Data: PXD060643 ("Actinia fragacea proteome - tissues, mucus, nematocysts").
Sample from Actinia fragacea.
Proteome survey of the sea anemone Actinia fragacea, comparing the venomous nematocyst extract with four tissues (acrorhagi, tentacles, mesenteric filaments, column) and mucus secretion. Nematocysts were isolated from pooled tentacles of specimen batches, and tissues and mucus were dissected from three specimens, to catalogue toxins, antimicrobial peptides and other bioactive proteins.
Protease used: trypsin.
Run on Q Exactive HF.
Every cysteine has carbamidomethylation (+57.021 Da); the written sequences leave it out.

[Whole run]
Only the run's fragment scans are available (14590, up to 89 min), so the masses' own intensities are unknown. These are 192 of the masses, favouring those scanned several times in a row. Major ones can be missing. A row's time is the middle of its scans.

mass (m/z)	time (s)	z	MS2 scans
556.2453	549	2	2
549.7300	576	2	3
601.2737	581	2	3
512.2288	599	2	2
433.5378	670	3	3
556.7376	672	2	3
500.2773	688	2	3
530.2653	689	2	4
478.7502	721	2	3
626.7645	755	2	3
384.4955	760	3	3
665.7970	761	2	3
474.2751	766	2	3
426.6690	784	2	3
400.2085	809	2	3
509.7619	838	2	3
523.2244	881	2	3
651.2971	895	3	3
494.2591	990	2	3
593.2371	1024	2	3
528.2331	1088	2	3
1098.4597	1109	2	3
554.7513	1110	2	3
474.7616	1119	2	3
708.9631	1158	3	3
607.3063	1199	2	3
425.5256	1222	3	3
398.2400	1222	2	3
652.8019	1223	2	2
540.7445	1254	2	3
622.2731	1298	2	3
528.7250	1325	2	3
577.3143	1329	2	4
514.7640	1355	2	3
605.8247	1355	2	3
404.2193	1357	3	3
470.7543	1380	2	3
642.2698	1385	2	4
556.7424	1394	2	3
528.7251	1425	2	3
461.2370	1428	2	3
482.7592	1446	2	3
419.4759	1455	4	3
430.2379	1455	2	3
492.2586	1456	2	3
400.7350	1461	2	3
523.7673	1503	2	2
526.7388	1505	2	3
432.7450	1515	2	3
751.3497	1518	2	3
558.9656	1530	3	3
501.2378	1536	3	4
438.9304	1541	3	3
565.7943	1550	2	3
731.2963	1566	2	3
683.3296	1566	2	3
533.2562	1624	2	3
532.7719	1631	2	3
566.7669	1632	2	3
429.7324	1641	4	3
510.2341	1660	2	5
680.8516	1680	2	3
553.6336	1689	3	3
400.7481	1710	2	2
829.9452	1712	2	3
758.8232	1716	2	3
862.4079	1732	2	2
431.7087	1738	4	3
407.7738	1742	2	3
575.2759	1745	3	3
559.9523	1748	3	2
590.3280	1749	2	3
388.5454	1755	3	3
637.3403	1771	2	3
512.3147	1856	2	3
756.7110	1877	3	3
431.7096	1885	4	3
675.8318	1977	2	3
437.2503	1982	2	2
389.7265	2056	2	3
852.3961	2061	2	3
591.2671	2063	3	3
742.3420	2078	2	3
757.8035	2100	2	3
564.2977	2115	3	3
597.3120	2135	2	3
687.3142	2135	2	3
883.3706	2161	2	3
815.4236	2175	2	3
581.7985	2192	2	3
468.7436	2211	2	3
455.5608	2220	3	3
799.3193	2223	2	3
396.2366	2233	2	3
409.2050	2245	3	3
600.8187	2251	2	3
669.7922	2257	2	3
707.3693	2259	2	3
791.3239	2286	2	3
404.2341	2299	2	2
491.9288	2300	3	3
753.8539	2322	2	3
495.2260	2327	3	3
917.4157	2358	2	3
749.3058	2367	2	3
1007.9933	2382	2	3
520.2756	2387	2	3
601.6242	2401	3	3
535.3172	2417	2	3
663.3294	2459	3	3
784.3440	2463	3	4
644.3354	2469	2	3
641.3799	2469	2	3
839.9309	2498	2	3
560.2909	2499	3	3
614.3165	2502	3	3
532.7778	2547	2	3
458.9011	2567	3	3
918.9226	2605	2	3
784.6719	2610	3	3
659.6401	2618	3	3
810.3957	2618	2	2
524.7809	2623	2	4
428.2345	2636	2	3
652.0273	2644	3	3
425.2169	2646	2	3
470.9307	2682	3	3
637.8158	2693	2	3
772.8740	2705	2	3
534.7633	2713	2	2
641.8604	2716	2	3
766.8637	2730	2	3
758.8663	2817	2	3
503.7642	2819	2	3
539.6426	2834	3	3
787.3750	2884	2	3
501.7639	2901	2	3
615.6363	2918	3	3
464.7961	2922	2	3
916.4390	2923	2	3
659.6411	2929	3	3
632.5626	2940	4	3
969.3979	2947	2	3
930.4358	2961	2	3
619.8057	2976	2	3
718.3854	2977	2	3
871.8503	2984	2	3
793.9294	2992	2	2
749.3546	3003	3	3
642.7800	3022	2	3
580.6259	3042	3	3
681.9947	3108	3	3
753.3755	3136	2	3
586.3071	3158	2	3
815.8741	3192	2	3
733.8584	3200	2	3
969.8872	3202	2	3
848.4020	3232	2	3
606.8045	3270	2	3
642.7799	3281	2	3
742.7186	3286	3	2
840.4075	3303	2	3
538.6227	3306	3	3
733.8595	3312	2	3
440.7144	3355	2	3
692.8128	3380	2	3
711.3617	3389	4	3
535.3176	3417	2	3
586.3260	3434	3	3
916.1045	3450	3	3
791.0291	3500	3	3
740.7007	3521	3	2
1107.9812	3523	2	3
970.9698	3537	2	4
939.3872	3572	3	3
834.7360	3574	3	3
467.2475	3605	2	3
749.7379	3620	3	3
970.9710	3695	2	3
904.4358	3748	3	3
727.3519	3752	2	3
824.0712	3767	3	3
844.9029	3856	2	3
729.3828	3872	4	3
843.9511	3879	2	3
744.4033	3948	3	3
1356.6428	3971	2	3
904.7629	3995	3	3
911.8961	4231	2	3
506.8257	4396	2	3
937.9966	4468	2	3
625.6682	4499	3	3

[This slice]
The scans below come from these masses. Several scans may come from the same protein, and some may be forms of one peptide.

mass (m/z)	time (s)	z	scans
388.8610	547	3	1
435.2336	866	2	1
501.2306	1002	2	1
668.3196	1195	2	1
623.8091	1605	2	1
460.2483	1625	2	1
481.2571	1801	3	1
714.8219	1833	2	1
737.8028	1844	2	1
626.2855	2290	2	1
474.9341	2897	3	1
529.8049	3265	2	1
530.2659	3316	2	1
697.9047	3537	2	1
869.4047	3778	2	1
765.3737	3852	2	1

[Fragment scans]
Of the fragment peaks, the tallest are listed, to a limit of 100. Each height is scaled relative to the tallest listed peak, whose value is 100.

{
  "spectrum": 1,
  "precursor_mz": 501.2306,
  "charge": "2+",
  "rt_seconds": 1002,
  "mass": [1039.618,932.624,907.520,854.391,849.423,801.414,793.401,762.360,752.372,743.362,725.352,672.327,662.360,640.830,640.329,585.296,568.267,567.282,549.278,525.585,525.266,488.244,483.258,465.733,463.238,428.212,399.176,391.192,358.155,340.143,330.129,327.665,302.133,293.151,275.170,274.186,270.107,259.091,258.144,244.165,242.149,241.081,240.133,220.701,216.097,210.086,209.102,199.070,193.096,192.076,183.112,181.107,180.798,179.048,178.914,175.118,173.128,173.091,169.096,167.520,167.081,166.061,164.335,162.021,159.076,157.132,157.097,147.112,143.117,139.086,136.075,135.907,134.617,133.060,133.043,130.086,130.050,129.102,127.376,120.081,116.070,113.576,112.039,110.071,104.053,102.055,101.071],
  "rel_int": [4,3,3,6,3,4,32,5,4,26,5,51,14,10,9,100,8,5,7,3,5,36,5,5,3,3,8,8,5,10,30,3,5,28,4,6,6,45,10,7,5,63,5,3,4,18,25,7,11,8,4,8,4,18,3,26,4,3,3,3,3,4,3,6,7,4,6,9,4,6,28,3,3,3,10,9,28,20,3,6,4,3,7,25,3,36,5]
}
Proposed sequence: [Acetyl]-SEASPPSER
Match confidence: firm, 99%
Competing matches: none found
Protein: Uncharacterized protein ZK1073.1-like (LOC116302426, A0A6P8IKT5, Actinia tenebrosa)
Labelled peaks:
175.118  y1+
391.192  y3+
488.244  y4+
585.296  y5+
293.151  y5++
672.327  y6+
743.362  y7+
130.050  b1+
259.091  b2+
330.129  b3+
567.282  y5-H2O+
568.267  y5-NH3+
327.665  y6-H2O++
725.352  y7-H2O+
854.391  y8-H2O+
241.081  b2-H2O+
102.055  a1+
302.133  a3+
159.076  int AS

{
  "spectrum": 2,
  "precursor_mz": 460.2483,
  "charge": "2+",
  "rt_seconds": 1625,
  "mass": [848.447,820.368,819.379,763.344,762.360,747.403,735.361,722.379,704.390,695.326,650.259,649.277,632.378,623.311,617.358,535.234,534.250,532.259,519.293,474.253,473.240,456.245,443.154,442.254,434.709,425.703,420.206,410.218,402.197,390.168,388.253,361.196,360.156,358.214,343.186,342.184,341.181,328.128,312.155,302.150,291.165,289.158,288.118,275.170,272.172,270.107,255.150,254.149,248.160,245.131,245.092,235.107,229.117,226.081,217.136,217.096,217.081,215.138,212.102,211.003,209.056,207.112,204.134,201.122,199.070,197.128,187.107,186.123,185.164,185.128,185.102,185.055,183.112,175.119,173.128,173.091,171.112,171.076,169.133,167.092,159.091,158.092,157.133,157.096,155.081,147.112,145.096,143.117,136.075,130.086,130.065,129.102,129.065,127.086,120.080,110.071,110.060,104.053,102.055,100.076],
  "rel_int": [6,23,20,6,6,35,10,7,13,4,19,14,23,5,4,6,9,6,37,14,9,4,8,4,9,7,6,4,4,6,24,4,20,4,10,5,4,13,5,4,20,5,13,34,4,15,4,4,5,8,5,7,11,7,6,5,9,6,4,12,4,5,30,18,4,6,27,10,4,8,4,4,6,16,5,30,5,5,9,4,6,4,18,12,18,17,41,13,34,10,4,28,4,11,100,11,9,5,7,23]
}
Proposed sequence: ATDIMLAGK
Match confidence: firm, 99%
Competing matches: none found
Protein: Adenosylhomocysteinase (LOC116299112, A0A6P8I4X0, Actinia tenebrosa)
Labelled peaks:
147.112  y1+
204.134  y2+
275.170  y3+
388.253  y4+
519.293  y5+
632.378  y6+
747.403  y7+
848.447  y8+
173.091  b2+
288.118  b3+
129.102  y1-H2O+
130.086  y1-NH3+
186.123  y2-H2O+
187.107  y2-NH3+
155.081  b2-H2O+
270.107  b3-H2O+
145.096  a2+
358.214  int IML
360.156  int DIM
473.240  int DIML
104.053  imm. M

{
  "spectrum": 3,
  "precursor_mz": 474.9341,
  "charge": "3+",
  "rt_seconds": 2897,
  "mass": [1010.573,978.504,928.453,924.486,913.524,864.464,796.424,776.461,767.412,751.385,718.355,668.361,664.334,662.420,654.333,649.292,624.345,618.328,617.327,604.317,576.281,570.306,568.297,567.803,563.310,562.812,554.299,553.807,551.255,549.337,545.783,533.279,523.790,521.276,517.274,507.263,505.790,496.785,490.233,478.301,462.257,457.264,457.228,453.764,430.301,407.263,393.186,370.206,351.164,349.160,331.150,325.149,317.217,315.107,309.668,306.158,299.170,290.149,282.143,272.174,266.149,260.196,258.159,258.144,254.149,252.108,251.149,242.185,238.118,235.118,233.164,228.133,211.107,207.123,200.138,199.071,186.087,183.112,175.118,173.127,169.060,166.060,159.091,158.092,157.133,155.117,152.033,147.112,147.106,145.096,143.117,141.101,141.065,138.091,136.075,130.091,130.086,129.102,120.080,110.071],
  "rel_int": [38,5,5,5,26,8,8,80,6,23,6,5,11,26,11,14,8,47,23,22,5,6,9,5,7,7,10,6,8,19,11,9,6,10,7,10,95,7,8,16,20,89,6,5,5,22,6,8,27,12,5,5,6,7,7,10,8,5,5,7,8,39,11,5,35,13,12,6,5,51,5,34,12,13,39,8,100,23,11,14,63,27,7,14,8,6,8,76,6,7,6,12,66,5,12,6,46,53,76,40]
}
Proposed sequence: ANINPHNLAAFLK
Match confidence: firm, 99%
Competing matches: none found
Protein: Uncharacterized protein ZK1073.1-like (LOC116302426, A0A6P8IKT5, Actinia tenebrosa)
Labelled peaks:
147.112  y1+
260.196  y2+
407.263  y3+
478.301  y4+
549.337  y5+
662.420  y6+
776.461  y7+
913.524  y8+
457.264  y8++
1010.573  y9+
505.790  y9++
562.812  y10++
186.087  b2+
299.170  b3+
129.102  y1-H2O+
130.086  y1-NH3+
242.185  y2-H2O+
554.299  y10-NH3++
169.060  b2-NH3+
282.143  b3-NH3+
928.453  b9-NH3+
158.092  a2+
200.138  int NI-CO
207.123  int PH-CO
228.133  int NI
235.118  int PH
252.108  int HN
290.149  int AAF
349.160  int NPH
370.206  int NLAA
533.279  int PHNLA
604.317  int PHNLAA
110.071  imm. H
120.080  imm. F
563.310  y10++ iso1

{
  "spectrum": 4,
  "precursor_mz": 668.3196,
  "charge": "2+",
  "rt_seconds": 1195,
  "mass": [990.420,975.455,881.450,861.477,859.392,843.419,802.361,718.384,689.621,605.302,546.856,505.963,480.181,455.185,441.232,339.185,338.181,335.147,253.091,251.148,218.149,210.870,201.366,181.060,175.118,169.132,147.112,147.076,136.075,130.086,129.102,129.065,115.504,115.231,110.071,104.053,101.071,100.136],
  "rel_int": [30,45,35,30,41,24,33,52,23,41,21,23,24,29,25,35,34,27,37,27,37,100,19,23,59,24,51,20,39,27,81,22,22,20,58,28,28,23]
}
Proposed sequence: TTDHYLAGMQAK
Match confidence: firm, 99%
Competing matches: none found
Protein: Hephaestin-like protein isoform X1 (LOC116308768, A0A6P8J5W3, Actinia tenebrosa)
Labelled peaks:
147.112  y1+
218.149  y2+
605.302  y6+
718.384  y7+
881.450  y8+
441.232  y8++
455.185  b4+
802.361  b7+
859.392  b8+
990.420  b9+
129.102  y1-H2O+
130.086  y1-NH3+
101.071  imm. Q
104.053  imm. M
110.071  imm. H
136.075  imm. Y

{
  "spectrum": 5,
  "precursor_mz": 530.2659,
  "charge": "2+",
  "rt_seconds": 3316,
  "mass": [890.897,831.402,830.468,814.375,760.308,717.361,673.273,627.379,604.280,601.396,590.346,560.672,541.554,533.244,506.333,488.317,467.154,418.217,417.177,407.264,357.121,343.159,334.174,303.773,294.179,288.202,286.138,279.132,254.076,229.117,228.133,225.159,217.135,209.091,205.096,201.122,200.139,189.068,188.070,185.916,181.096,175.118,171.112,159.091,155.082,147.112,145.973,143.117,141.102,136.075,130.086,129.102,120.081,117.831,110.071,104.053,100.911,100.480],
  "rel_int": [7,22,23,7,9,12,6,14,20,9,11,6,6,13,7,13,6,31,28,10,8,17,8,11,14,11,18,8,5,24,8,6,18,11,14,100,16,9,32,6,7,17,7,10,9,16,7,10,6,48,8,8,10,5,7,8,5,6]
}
Proposed sequence: DINLADWGR
Match confidence: firm, 99%
Competing matches: none found
Protein: Adenosylhomocysteinase (LOC116299112, A0A6P8I4X0, Actinia tenebrosa)
Labelled peaks:
175.118  y1+
418.217  y3+
533.244  y4+
604.280  y5+
717.361  y6+
831.402  y7+
229.117  b2+
343.159  b3+
814.375  y7-NH3+
201.122  a2+
159.091  imm. W

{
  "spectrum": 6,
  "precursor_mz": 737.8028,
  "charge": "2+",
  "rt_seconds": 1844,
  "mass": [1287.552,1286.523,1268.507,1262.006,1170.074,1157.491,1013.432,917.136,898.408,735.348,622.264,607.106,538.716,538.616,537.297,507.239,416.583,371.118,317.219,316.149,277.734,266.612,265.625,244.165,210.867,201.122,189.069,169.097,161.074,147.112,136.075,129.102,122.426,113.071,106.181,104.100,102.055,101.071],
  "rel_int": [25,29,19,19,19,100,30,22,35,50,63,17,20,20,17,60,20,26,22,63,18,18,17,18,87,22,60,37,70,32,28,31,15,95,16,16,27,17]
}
Proposed sequence: GMEGSDYLDGSESK
Match confidence: firm, 99%
Competing matches: none found
Protein: Hephaestin-like protein isoform X1 (LOC116308768, A0A6P8J5W3, Actinia tenebrosa)
Labelled peaks:
147.112  y1+
507.239  y5+
622.264  y6+
735.348  y7+
898.408  y8+
1013.432  y9+
1157.491  y11+
1286.523  y12+
189.069  b2+
129.102  y1-H2O+
1268.507  y12-H2O+
161.074  a2+
102.055  imm. E
136.075  imm. Y

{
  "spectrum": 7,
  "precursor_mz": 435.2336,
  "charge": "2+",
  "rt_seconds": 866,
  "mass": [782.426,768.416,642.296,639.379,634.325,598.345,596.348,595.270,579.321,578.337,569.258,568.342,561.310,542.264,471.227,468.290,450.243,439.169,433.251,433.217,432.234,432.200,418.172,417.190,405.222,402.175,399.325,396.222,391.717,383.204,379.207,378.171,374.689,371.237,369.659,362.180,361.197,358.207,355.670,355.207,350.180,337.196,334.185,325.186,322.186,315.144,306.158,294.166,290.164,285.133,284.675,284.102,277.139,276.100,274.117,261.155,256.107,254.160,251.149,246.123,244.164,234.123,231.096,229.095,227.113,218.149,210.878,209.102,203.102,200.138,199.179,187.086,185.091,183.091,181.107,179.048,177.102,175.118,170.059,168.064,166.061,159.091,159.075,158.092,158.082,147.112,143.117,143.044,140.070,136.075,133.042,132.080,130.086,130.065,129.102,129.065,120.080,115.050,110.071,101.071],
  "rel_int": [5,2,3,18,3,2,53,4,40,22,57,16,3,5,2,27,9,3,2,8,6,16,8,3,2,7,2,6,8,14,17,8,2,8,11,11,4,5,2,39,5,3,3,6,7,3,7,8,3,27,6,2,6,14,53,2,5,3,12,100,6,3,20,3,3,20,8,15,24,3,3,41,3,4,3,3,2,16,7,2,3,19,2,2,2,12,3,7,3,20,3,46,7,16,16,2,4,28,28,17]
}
Proposed sequence: SWQLHAK
Match confidence: good, 95%
Competing matches: none found
Protein: Uncharacterized protein ZK1073.1-like (LOC116302426, A0A6P8IKT5, Actinia tenebrosa)
Labelled peaks:
147.112  y1+
218.149  y2+
355.207  y3+
468.290  y4+
596.348  y5+
782.426  y6+
391.717  y6++
274.117  b2+
402.175  b3+
362.180  b6++
129.102  y1-H2O+
130.086  y1-NH3+
200.138  y2-H2O+
337.196  y3-H2O+
579.321  y5-NH3+
290.164  y5-NH3++
383.204  y6-NH3++
256.107  b2-H2O+
246.123  a2+
322.186  int LHA
379.207  int QLH
450.243  int QLHA
101.071  imm. Q
110.071  imm. H
159.091  imm. W

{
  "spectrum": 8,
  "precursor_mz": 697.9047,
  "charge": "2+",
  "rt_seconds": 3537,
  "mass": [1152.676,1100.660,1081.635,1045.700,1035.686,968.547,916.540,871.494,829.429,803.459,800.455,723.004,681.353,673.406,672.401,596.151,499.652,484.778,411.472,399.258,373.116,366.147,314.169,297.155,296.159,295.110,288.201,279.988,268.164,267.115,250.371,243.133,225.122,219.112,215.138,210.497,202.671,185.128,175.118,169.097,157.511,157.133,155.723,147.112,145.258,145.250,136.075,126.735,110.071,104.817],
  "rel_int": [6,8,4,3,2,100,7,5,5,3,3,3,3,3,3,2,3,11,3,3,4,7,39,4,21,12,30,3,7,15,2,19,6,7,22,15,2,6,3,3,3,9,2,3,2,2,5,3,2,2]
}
Proposed sequence: EIAIPAQGIVDIR
Match confidence: firm, 99%
Competing matches: none found
Protein: Transcriptional activator protein Pur-beta-like isoform X1 (LOC116306205, A0A6P8IY80, Actinia tenebrosa)
Labelled peaks:
175.118  y1+
288.201  y2+
672.401  y6+
800.455  y7+
871.494  y8+
968.547  y9+
484.778  y9++
1081.635  y10+
1152.676  y11+
243.133  b2+
314.169  b3+
225.122  b2-H2O+
296.159  b3-H2O+
215.138  a2+
157.133  int IA-CO
169.097  int PA
185.128  int IA
297.155  int PAQ

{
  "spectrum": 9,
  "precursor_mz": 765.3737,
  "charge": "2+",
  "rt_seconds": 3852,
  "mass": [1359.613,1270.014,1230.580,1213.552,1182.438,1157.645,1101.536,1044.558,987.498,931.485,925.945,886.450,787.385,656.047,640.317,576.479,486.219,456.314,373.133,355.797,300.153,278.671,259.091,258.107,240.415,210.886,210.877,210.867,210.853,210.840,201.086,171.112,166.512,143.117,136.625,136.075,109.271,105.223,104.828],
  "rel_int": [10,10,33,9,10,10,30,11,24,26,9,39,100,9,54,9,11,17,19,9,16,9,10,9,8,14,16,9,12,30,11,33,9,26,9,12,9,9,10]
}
Proposed sequence: VAEENTVFGFFNR
Match confidence: firm, 99%
Competing matches: none found
Protein: Uncharacterized protein LOC116295133 (LOC116295133, A0A6P8I1G1, Actinia tenebrosa)
Labelled peaks:
640.317  y5+
787.385  y6+
886.450  y7+
987.498  y8+
1101.536  y9+
1230.580  y10+
1359.613  y11+
171.112  b2+
300.153  b3+
1213.552  y10-NH3+
143.117  a2+
201.086  int AE
259.091  int EE
373.133  int EEN

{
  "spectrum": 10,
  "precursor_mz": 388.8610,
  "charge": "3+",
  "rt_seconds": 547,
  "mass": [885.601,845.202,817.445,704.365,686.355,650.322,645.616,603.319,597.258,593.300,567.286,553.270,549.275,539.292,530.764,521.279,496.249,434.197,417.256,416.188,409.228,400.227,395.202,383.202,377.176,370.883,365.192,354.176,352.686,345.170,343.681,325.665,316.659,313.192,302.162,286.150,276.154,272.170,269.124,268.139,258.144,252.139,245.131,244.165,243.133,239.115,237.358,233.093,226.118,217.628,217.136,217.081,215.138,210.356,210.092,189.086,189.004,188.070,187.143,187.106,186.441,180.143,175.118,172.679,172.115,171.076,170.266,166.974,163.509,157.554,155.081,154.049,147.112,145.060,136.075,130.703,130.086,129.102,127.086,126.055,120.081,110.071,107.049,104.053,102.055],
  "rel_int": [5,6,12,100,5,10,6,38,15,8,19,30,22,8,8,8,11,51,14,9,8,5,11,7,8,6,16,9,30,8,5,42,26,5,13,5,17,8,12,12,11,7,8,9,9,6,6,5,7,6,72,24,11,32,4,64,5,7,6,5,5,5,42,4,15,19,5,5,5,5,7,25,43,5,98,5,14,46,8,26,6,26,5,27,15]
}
Proposed sequence: SEMITGENKR
Match confidence: firm, 99%
Competing matches: none found
Protein: Transcriptional activator protein Pur-beta-like isoform X1 (LOC116306205, A0A6P8IY80, Actinia tenebrosa)
Labelled peaks:
175.118  y1+
417.256  y3+
603.319  y5+
302.162  y5++
704.365  y6+
352.686  y6++
817.445  y7+
409.228  y7++
217.081  b2+
400.227  y3-NH3+
686.355  y6-H2O+
343.681  y6-H2O++
189.086  a2+
102.055  imm. E
104.053  imm. M

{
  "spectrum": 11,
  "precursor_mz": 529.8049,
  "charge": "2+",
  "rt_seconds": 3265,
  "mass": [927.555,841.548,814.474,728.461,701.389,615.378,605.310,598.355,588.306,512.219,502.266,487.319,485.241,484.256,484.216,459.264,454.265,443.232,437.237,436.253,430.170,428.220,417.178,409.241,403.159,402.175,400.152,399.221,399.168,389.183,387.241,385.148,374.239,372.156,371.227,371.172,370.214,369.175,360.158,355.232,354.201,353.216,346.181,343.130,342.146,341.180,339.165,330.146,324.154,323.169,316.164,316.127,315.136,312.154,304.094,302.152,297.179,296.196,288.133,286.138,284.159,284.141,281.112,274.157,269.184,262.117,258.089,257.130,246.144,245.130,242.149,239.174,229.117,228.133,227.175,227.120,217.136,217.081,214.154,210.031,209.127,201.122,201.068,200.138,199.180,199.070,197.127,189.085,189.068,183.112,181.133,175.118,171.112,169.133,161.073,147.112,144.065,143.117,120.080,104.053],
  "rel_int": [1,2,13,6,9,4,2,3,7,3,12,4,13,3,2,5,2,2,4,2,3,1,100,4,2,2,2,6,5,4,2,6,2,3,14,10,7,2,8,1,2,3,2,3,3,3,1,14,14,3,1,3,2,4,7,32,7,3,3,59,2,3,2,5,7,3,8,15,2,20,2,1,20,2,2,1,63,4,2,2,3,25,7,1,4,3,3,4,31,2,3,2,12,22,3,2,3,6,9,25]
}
Proposed sequence: MILLELGNR
Match confidence: firm, 99%
Competing matches: none found
Protein: Arp2/3 complex 34 kDa subunit (LOC116308718, A0A6P8J5R1, Actinia tenebrosa)
Labelled peaks:
175.118  y1+
346.181  y3+
459.264  y4+
588.306  y5+
701.389  y6+
814.474  y7+
927.555  y8+
245.130  b2+
227.120  b2-H2O+
217.136  a2+
104.053  imm. M

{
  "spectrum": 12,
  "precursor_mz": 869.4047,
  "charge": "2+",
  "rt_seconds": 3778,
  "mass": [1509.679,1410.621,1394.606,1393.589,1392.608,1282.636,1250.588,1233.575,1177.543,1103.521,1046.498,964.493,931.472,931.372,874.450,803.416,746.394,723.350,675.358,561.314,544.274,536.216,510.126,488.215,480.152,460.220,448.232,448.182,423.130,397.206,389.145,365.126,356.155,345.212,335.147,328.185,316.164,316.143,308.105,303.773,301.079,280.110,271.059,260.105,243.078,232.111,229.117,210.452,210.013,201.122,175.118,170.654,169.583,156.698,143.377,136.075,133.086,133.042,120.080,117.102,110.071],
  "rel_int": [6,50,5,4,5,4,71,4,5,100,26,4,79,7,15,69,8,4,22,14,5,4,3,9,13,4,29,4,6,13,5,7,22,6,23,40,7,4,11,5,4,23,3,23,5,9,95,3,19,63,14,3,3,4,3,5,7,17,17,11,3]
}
Proposed sequence: DIVCFGDGAGANILCR
Match confidence: firm, 99%
Competing matches: none found
Protein: Uncharacterized protein ZK1073.1-like (LOC116302426, A0A6P8IKT5, Actinia tenebrosa)
Labelled peaks:
175.118  y1+
335.147  y2+
448.232  y3+
561.314  y4+
675.358  y5+
746.394  y6+
803.416  y7+
874.450  y8+
931.472  y9+
1046.498  y10+
1103.521  y11+
1250.588  y12+
1410.621  y13+
1509.679  y14+
229.117  b2+
328.185  b3+
488.215  b4+
1392.608  y13-H2O+
1393.589  y13-NH3+
201.122  a2+
460.220  a4+
232.111  int VC-CO
260.105  int VC
280.110  int CF-CO
308.105  int CF
365.126  int CFG
480.152  int CFGD
120.080  imm. F
133.042  imm. C(cam)

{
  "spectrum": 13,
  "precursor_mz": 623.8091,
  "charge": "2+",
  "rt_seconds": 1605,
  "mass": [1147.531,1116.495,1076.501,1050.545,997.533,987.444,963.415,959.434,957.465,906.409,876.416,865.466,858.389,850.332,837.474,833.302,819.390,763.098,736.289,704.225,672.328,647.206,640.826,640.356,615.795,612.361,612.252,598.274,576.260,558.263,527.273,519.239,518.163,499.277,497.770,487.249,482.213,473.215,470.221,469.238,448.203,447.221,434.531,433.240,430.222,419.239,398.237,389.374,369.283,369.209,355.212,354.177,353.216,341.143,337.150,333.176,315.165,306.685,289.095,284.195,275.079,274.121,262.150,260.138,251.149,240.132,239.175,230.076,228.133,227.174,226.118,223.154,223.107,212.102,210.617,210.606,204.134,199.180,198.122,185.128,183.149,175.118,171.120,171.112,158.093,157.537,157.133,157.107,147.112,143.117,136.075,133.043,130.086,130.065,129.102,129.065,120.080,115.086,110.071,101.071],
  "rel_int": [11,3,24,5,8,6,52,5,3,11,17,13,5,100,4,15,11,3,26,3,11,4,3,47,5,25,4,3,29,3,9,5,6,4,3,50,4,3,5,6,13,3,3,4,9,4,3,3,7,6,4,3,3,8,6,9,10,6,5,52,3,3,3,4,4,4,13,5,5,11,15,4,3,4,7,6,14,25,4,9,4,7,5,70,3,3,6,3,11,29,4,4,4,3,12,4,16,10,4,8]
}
Proposed sequence: VALINCGADEGK
Match confidence: firm, 99%
Competing matches: none found
Protein: Large ribosomal subunit protein eL14 (LOC116297418, A0A6P8I8S8, Actinia tenebrosa)
Labelled peaks:
147.112  y1+
204.134  y2+
333.176  y3+
448.203  y4+
519.239  y5+
576.260  y6+
736.289  y7+
850.332  y8+
963.415  y9+
482.213  y9++
1076.501  y10+
1147.531  y11+
171.112  b2+
284.195  b3+
129.102  y1-H2O+
130.086  y1-NH3+
315.165  y3-H2O+
833.302  y8-NH3+
143.117  a2+
101.071  int GA-CO
129.065  int GA
157.133  int AL-CO
185.128  int AL
199.180  int LI-CO
227.174  int LI
228.133  int IN
275.079  int NC
289.095  int CGA
133.043  imm. C(cam)

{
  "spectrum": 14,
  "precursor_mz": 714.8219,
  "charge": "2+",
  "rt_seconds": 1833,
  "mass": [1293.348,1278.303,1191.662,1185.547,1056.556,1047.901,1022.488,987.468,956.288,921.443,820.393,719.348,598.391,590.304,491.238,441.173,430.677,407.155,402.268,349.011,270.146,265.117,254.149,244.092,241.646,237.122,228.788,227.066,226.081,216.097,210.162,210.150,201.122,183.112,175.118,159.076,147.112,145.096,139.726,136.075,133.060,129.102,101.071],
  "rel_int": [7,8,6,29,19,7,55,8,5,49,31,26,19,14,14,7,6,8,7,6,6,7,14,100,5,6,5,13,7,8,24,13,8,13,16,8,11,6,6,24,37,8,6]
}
Proposed sequence: DQYTTTEVNMAR
Match confidence: firm, 99%
Competing matches: none found
Protein: Prefoldin subunit 3 (LOC116286305, A0A6P8H7D5, Actinia tenebrosa)
Labelled peaks:
175.118  y1+
491.238  y4+
590.304  y5+
719.348  y6+
820.393  y7+
921.443  y8+
1022.488  y9+
1185.547  y10+
244.092  b2+
407.155  b3+
226.081  b2-H2O+
227.066  b2-NH3+
216.097  a2+
237.122  int YT-CO
265.117  int YT
101.071  imm. Q
136.075  imm. Y

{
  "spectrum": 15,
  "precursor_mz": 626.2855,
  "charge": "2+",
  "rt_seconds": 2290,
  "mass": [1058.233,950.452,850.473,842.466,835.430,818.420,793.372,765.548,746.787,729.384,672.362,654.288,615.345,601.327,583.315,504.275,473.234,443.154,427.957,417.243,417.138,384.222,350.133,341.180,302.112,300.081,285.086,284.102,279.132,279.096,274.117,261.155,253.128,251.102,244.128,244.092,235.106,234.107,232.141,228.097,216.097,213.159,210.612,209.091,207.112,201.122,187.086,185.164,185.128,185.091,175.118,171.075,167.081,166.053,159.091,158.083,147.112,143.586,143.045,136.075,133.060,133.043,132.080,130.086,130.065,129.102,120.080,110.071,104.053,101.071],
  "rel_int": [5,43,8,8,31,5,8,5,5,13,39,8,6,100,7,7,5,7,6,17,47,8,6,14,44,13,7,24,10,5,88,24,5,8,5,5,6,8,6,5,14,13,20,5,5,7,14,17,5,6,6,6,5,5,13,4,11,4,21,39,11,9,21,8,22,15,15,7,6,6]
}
Proposed sequence: DWDYAPSGVNK
Match confidence: firm, 99%
Competing matches: none found
Protein: Hephaestin-like protein isoform X1 (LOC116308768, A0A6P8J5W3, Actinia tenebrosa)
Labelled peaks:
147.112  y1+
261.155  y2+
417.243  y4+
504.275  y5+
601.327  y6+
672.362  y7+
835.430  y8+
950.452  y9+
302.112  b2+
417.138  b3+
129.102  y1-H2O+
130.086  y1-NH3+
244.128  y2-NH3+
583.315  y6-H2O+
284.102  b2-H2O+
274.117  a2+
167.081  int PS-H2O
185.091  int PS
207.112  int YA-CO
235.106  int YA
251.102  int DY-CO
279.096  int DY
341.180  int PSGV
350.133  int DYA
136.075  imm. Y
159.091  imm. W

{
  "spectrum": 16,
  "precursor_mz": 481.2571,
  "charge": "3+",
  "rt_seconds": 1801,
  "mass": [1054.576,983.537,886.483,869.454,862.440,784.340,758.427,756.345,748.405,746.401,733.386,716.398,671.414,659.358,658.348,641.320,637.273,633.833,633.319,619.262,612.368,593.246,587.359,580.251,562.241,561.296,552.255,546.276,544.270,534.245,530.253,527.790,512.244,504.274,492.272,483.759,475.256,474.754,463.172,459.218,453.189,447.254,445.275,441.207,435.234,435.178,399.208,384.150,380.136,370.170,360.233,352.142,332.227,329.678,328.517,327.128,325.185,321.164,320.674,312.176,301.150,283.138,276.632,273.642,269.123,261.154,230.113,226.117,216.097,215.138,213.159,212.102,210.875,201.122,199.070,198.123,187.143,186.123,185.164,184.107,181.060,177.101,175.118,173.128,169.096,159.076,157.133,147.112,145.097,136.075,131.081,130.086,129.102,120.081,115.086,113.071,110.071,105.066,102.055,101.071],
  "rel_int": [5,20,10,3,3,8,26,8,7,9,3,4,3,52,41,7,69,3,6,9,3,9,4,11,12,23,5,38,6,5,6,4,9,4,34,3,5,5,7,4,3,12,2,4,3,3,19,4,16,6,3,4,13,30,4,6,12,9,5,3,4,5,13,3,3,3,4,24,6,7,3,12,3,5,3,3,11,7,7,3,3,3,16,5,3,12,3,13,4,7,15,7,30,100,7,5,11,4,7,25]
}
Proposed sequence: ASQTAPQVLFSHR
Match confidence: firm, 99%
Competing matches: none found
Protein: Arp2/3 complex 34 kDa subunit (LOC116308718, A0A6P8J5R1, Actinia tenebrosa)
Labelled peaks:
175.118  y1+
312.176  y2+
399.208  y3+
546.276  y4+
273.642  y4++
659.358  y5+
758.427  y6+
886.483  y7+
983.537  y8+
492.272  y8++
1054.576  y9+
527.790  y9++
159.076  b2+
459.218  b5+
869.454  y7-NH3+
435.234  y7-NH3++
483.759  y8-NH3++
633.833  y11-NH3++
269.123  b3-H2O+
370.170  b4-H2O+
441.207  b5-H2O+
131.081  a2+
283.138  int QTA-H2O
301.150  int QTA
325.185  int PQV
101.071  imm. Q
110.071  imm. H
120.081  imm. F

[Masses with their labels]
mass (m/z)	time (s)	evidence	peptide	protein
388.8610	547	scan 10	SEMITGENKR	Transcriptional activator protein Pur-beta-like isoform X1 (A0A6P8IY80)
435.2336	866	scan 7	SWQLHAK	Uncharacterized protein ZK1073.1-like (A0A6P8IKT5)
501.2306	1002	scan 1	[Acetyl]-SEASPPSER	Uncharacterized protein ZK1073.1-like (A0A6P8IKT5)
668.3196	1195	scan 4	TTDHYLAGMQAK	Hephaestin-like protein isoform X1 (A0A6P8J5W3)
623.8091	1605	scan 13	VALINCGADEGK	Large ribosomal subunit protein eL14 (A0A6P8I8S8)
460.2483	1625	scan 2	ATDIMLAGK	Adenosylhomocysteinase (A0A6P8I4X0)
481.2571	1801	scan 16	ASQTAPQVLFSHR	Arp2/3 complex 34 kDa subunit (A0A6P8J5R1)
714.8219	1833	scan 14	DQYTTTEVNMAR	Prefoldin subunit 3 (A0A6P8H7D5)
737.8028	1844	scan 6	GMEGSDYLDGSESK	Hephaestin-like protein isoform X1 (A0A6P8J5W3)
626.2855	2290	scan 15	DWDYAPSGVNK	Hephaestin-like protein isoform X1 (A0A6P8J5W3)
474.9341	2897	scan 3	ANINPHNLAAFLK	Uncharacterized protein ZK1073.1-like (A0A6P8IKT5)
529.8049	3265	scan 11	MILLELGNR	Arp2/3 complex 34 kDa subunit (A0A6P8J5R1)
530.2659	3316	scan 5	DINLADWGR	Adenosylhomocysteinase (A0A6P8I4X0)
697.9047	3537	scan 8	EIAIPAQGIVDIR	Transcriptional activator protein Pur-beta-like isoform X1 (A0A6P8IY80)
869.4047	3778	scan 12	DIVCFGDGAGANILCR	Uncharacterized protein ZK1073.1-like (A0A6P8IKT5)
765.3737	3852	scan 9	VAEENTVFGFFNR	Uncharacterized protein LOC116295133 (A0A6P8I1G1)

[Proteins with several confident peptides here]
- Scans 1, 3, 7 and 12: 4 peptides of Uncharacterized protein ZK1073.1-like (LOC116302426, A0A6P8IKT5, Actinia tenebrosa). These scans cover residues 2-10, 114-129, 165-171 and 207-219 of its 334 residues.
- Scans 2 and 5: 2 peptides of Adenosylhomocysteinase (LOC116299112, A0A6P8I4X0, Actinia tenebrosa). These scans cover residues 13-21 and 209-217 of its 434 residues.
- Scans 4, 6 and 15: 3 peptides of Hephaestin-like protein isoform X1 (LOC116308768, A0A6P8J5W3, Actinia tenebrosa). These scans cover residues 43-53, 713-724 and 855-868 of its 1123 residues.
- Scans 8 and 10: 2 peptides of Transcriptional activator protein Pur-beta-like isoform X1 (LOC116306205, A0A6P8IY80, Actinia tenebrosa). These scans cover residues 108-117 and 156-168 of its 255 residues.
- Scans 11 and 16: 2 peptides of Arp2/3 complex 34 kDa subunit (LOC116308718, A0A6P8J5R1, Actinia tenebrosa). These scans cover residues 1-9 and 189-201 of its 297 residues.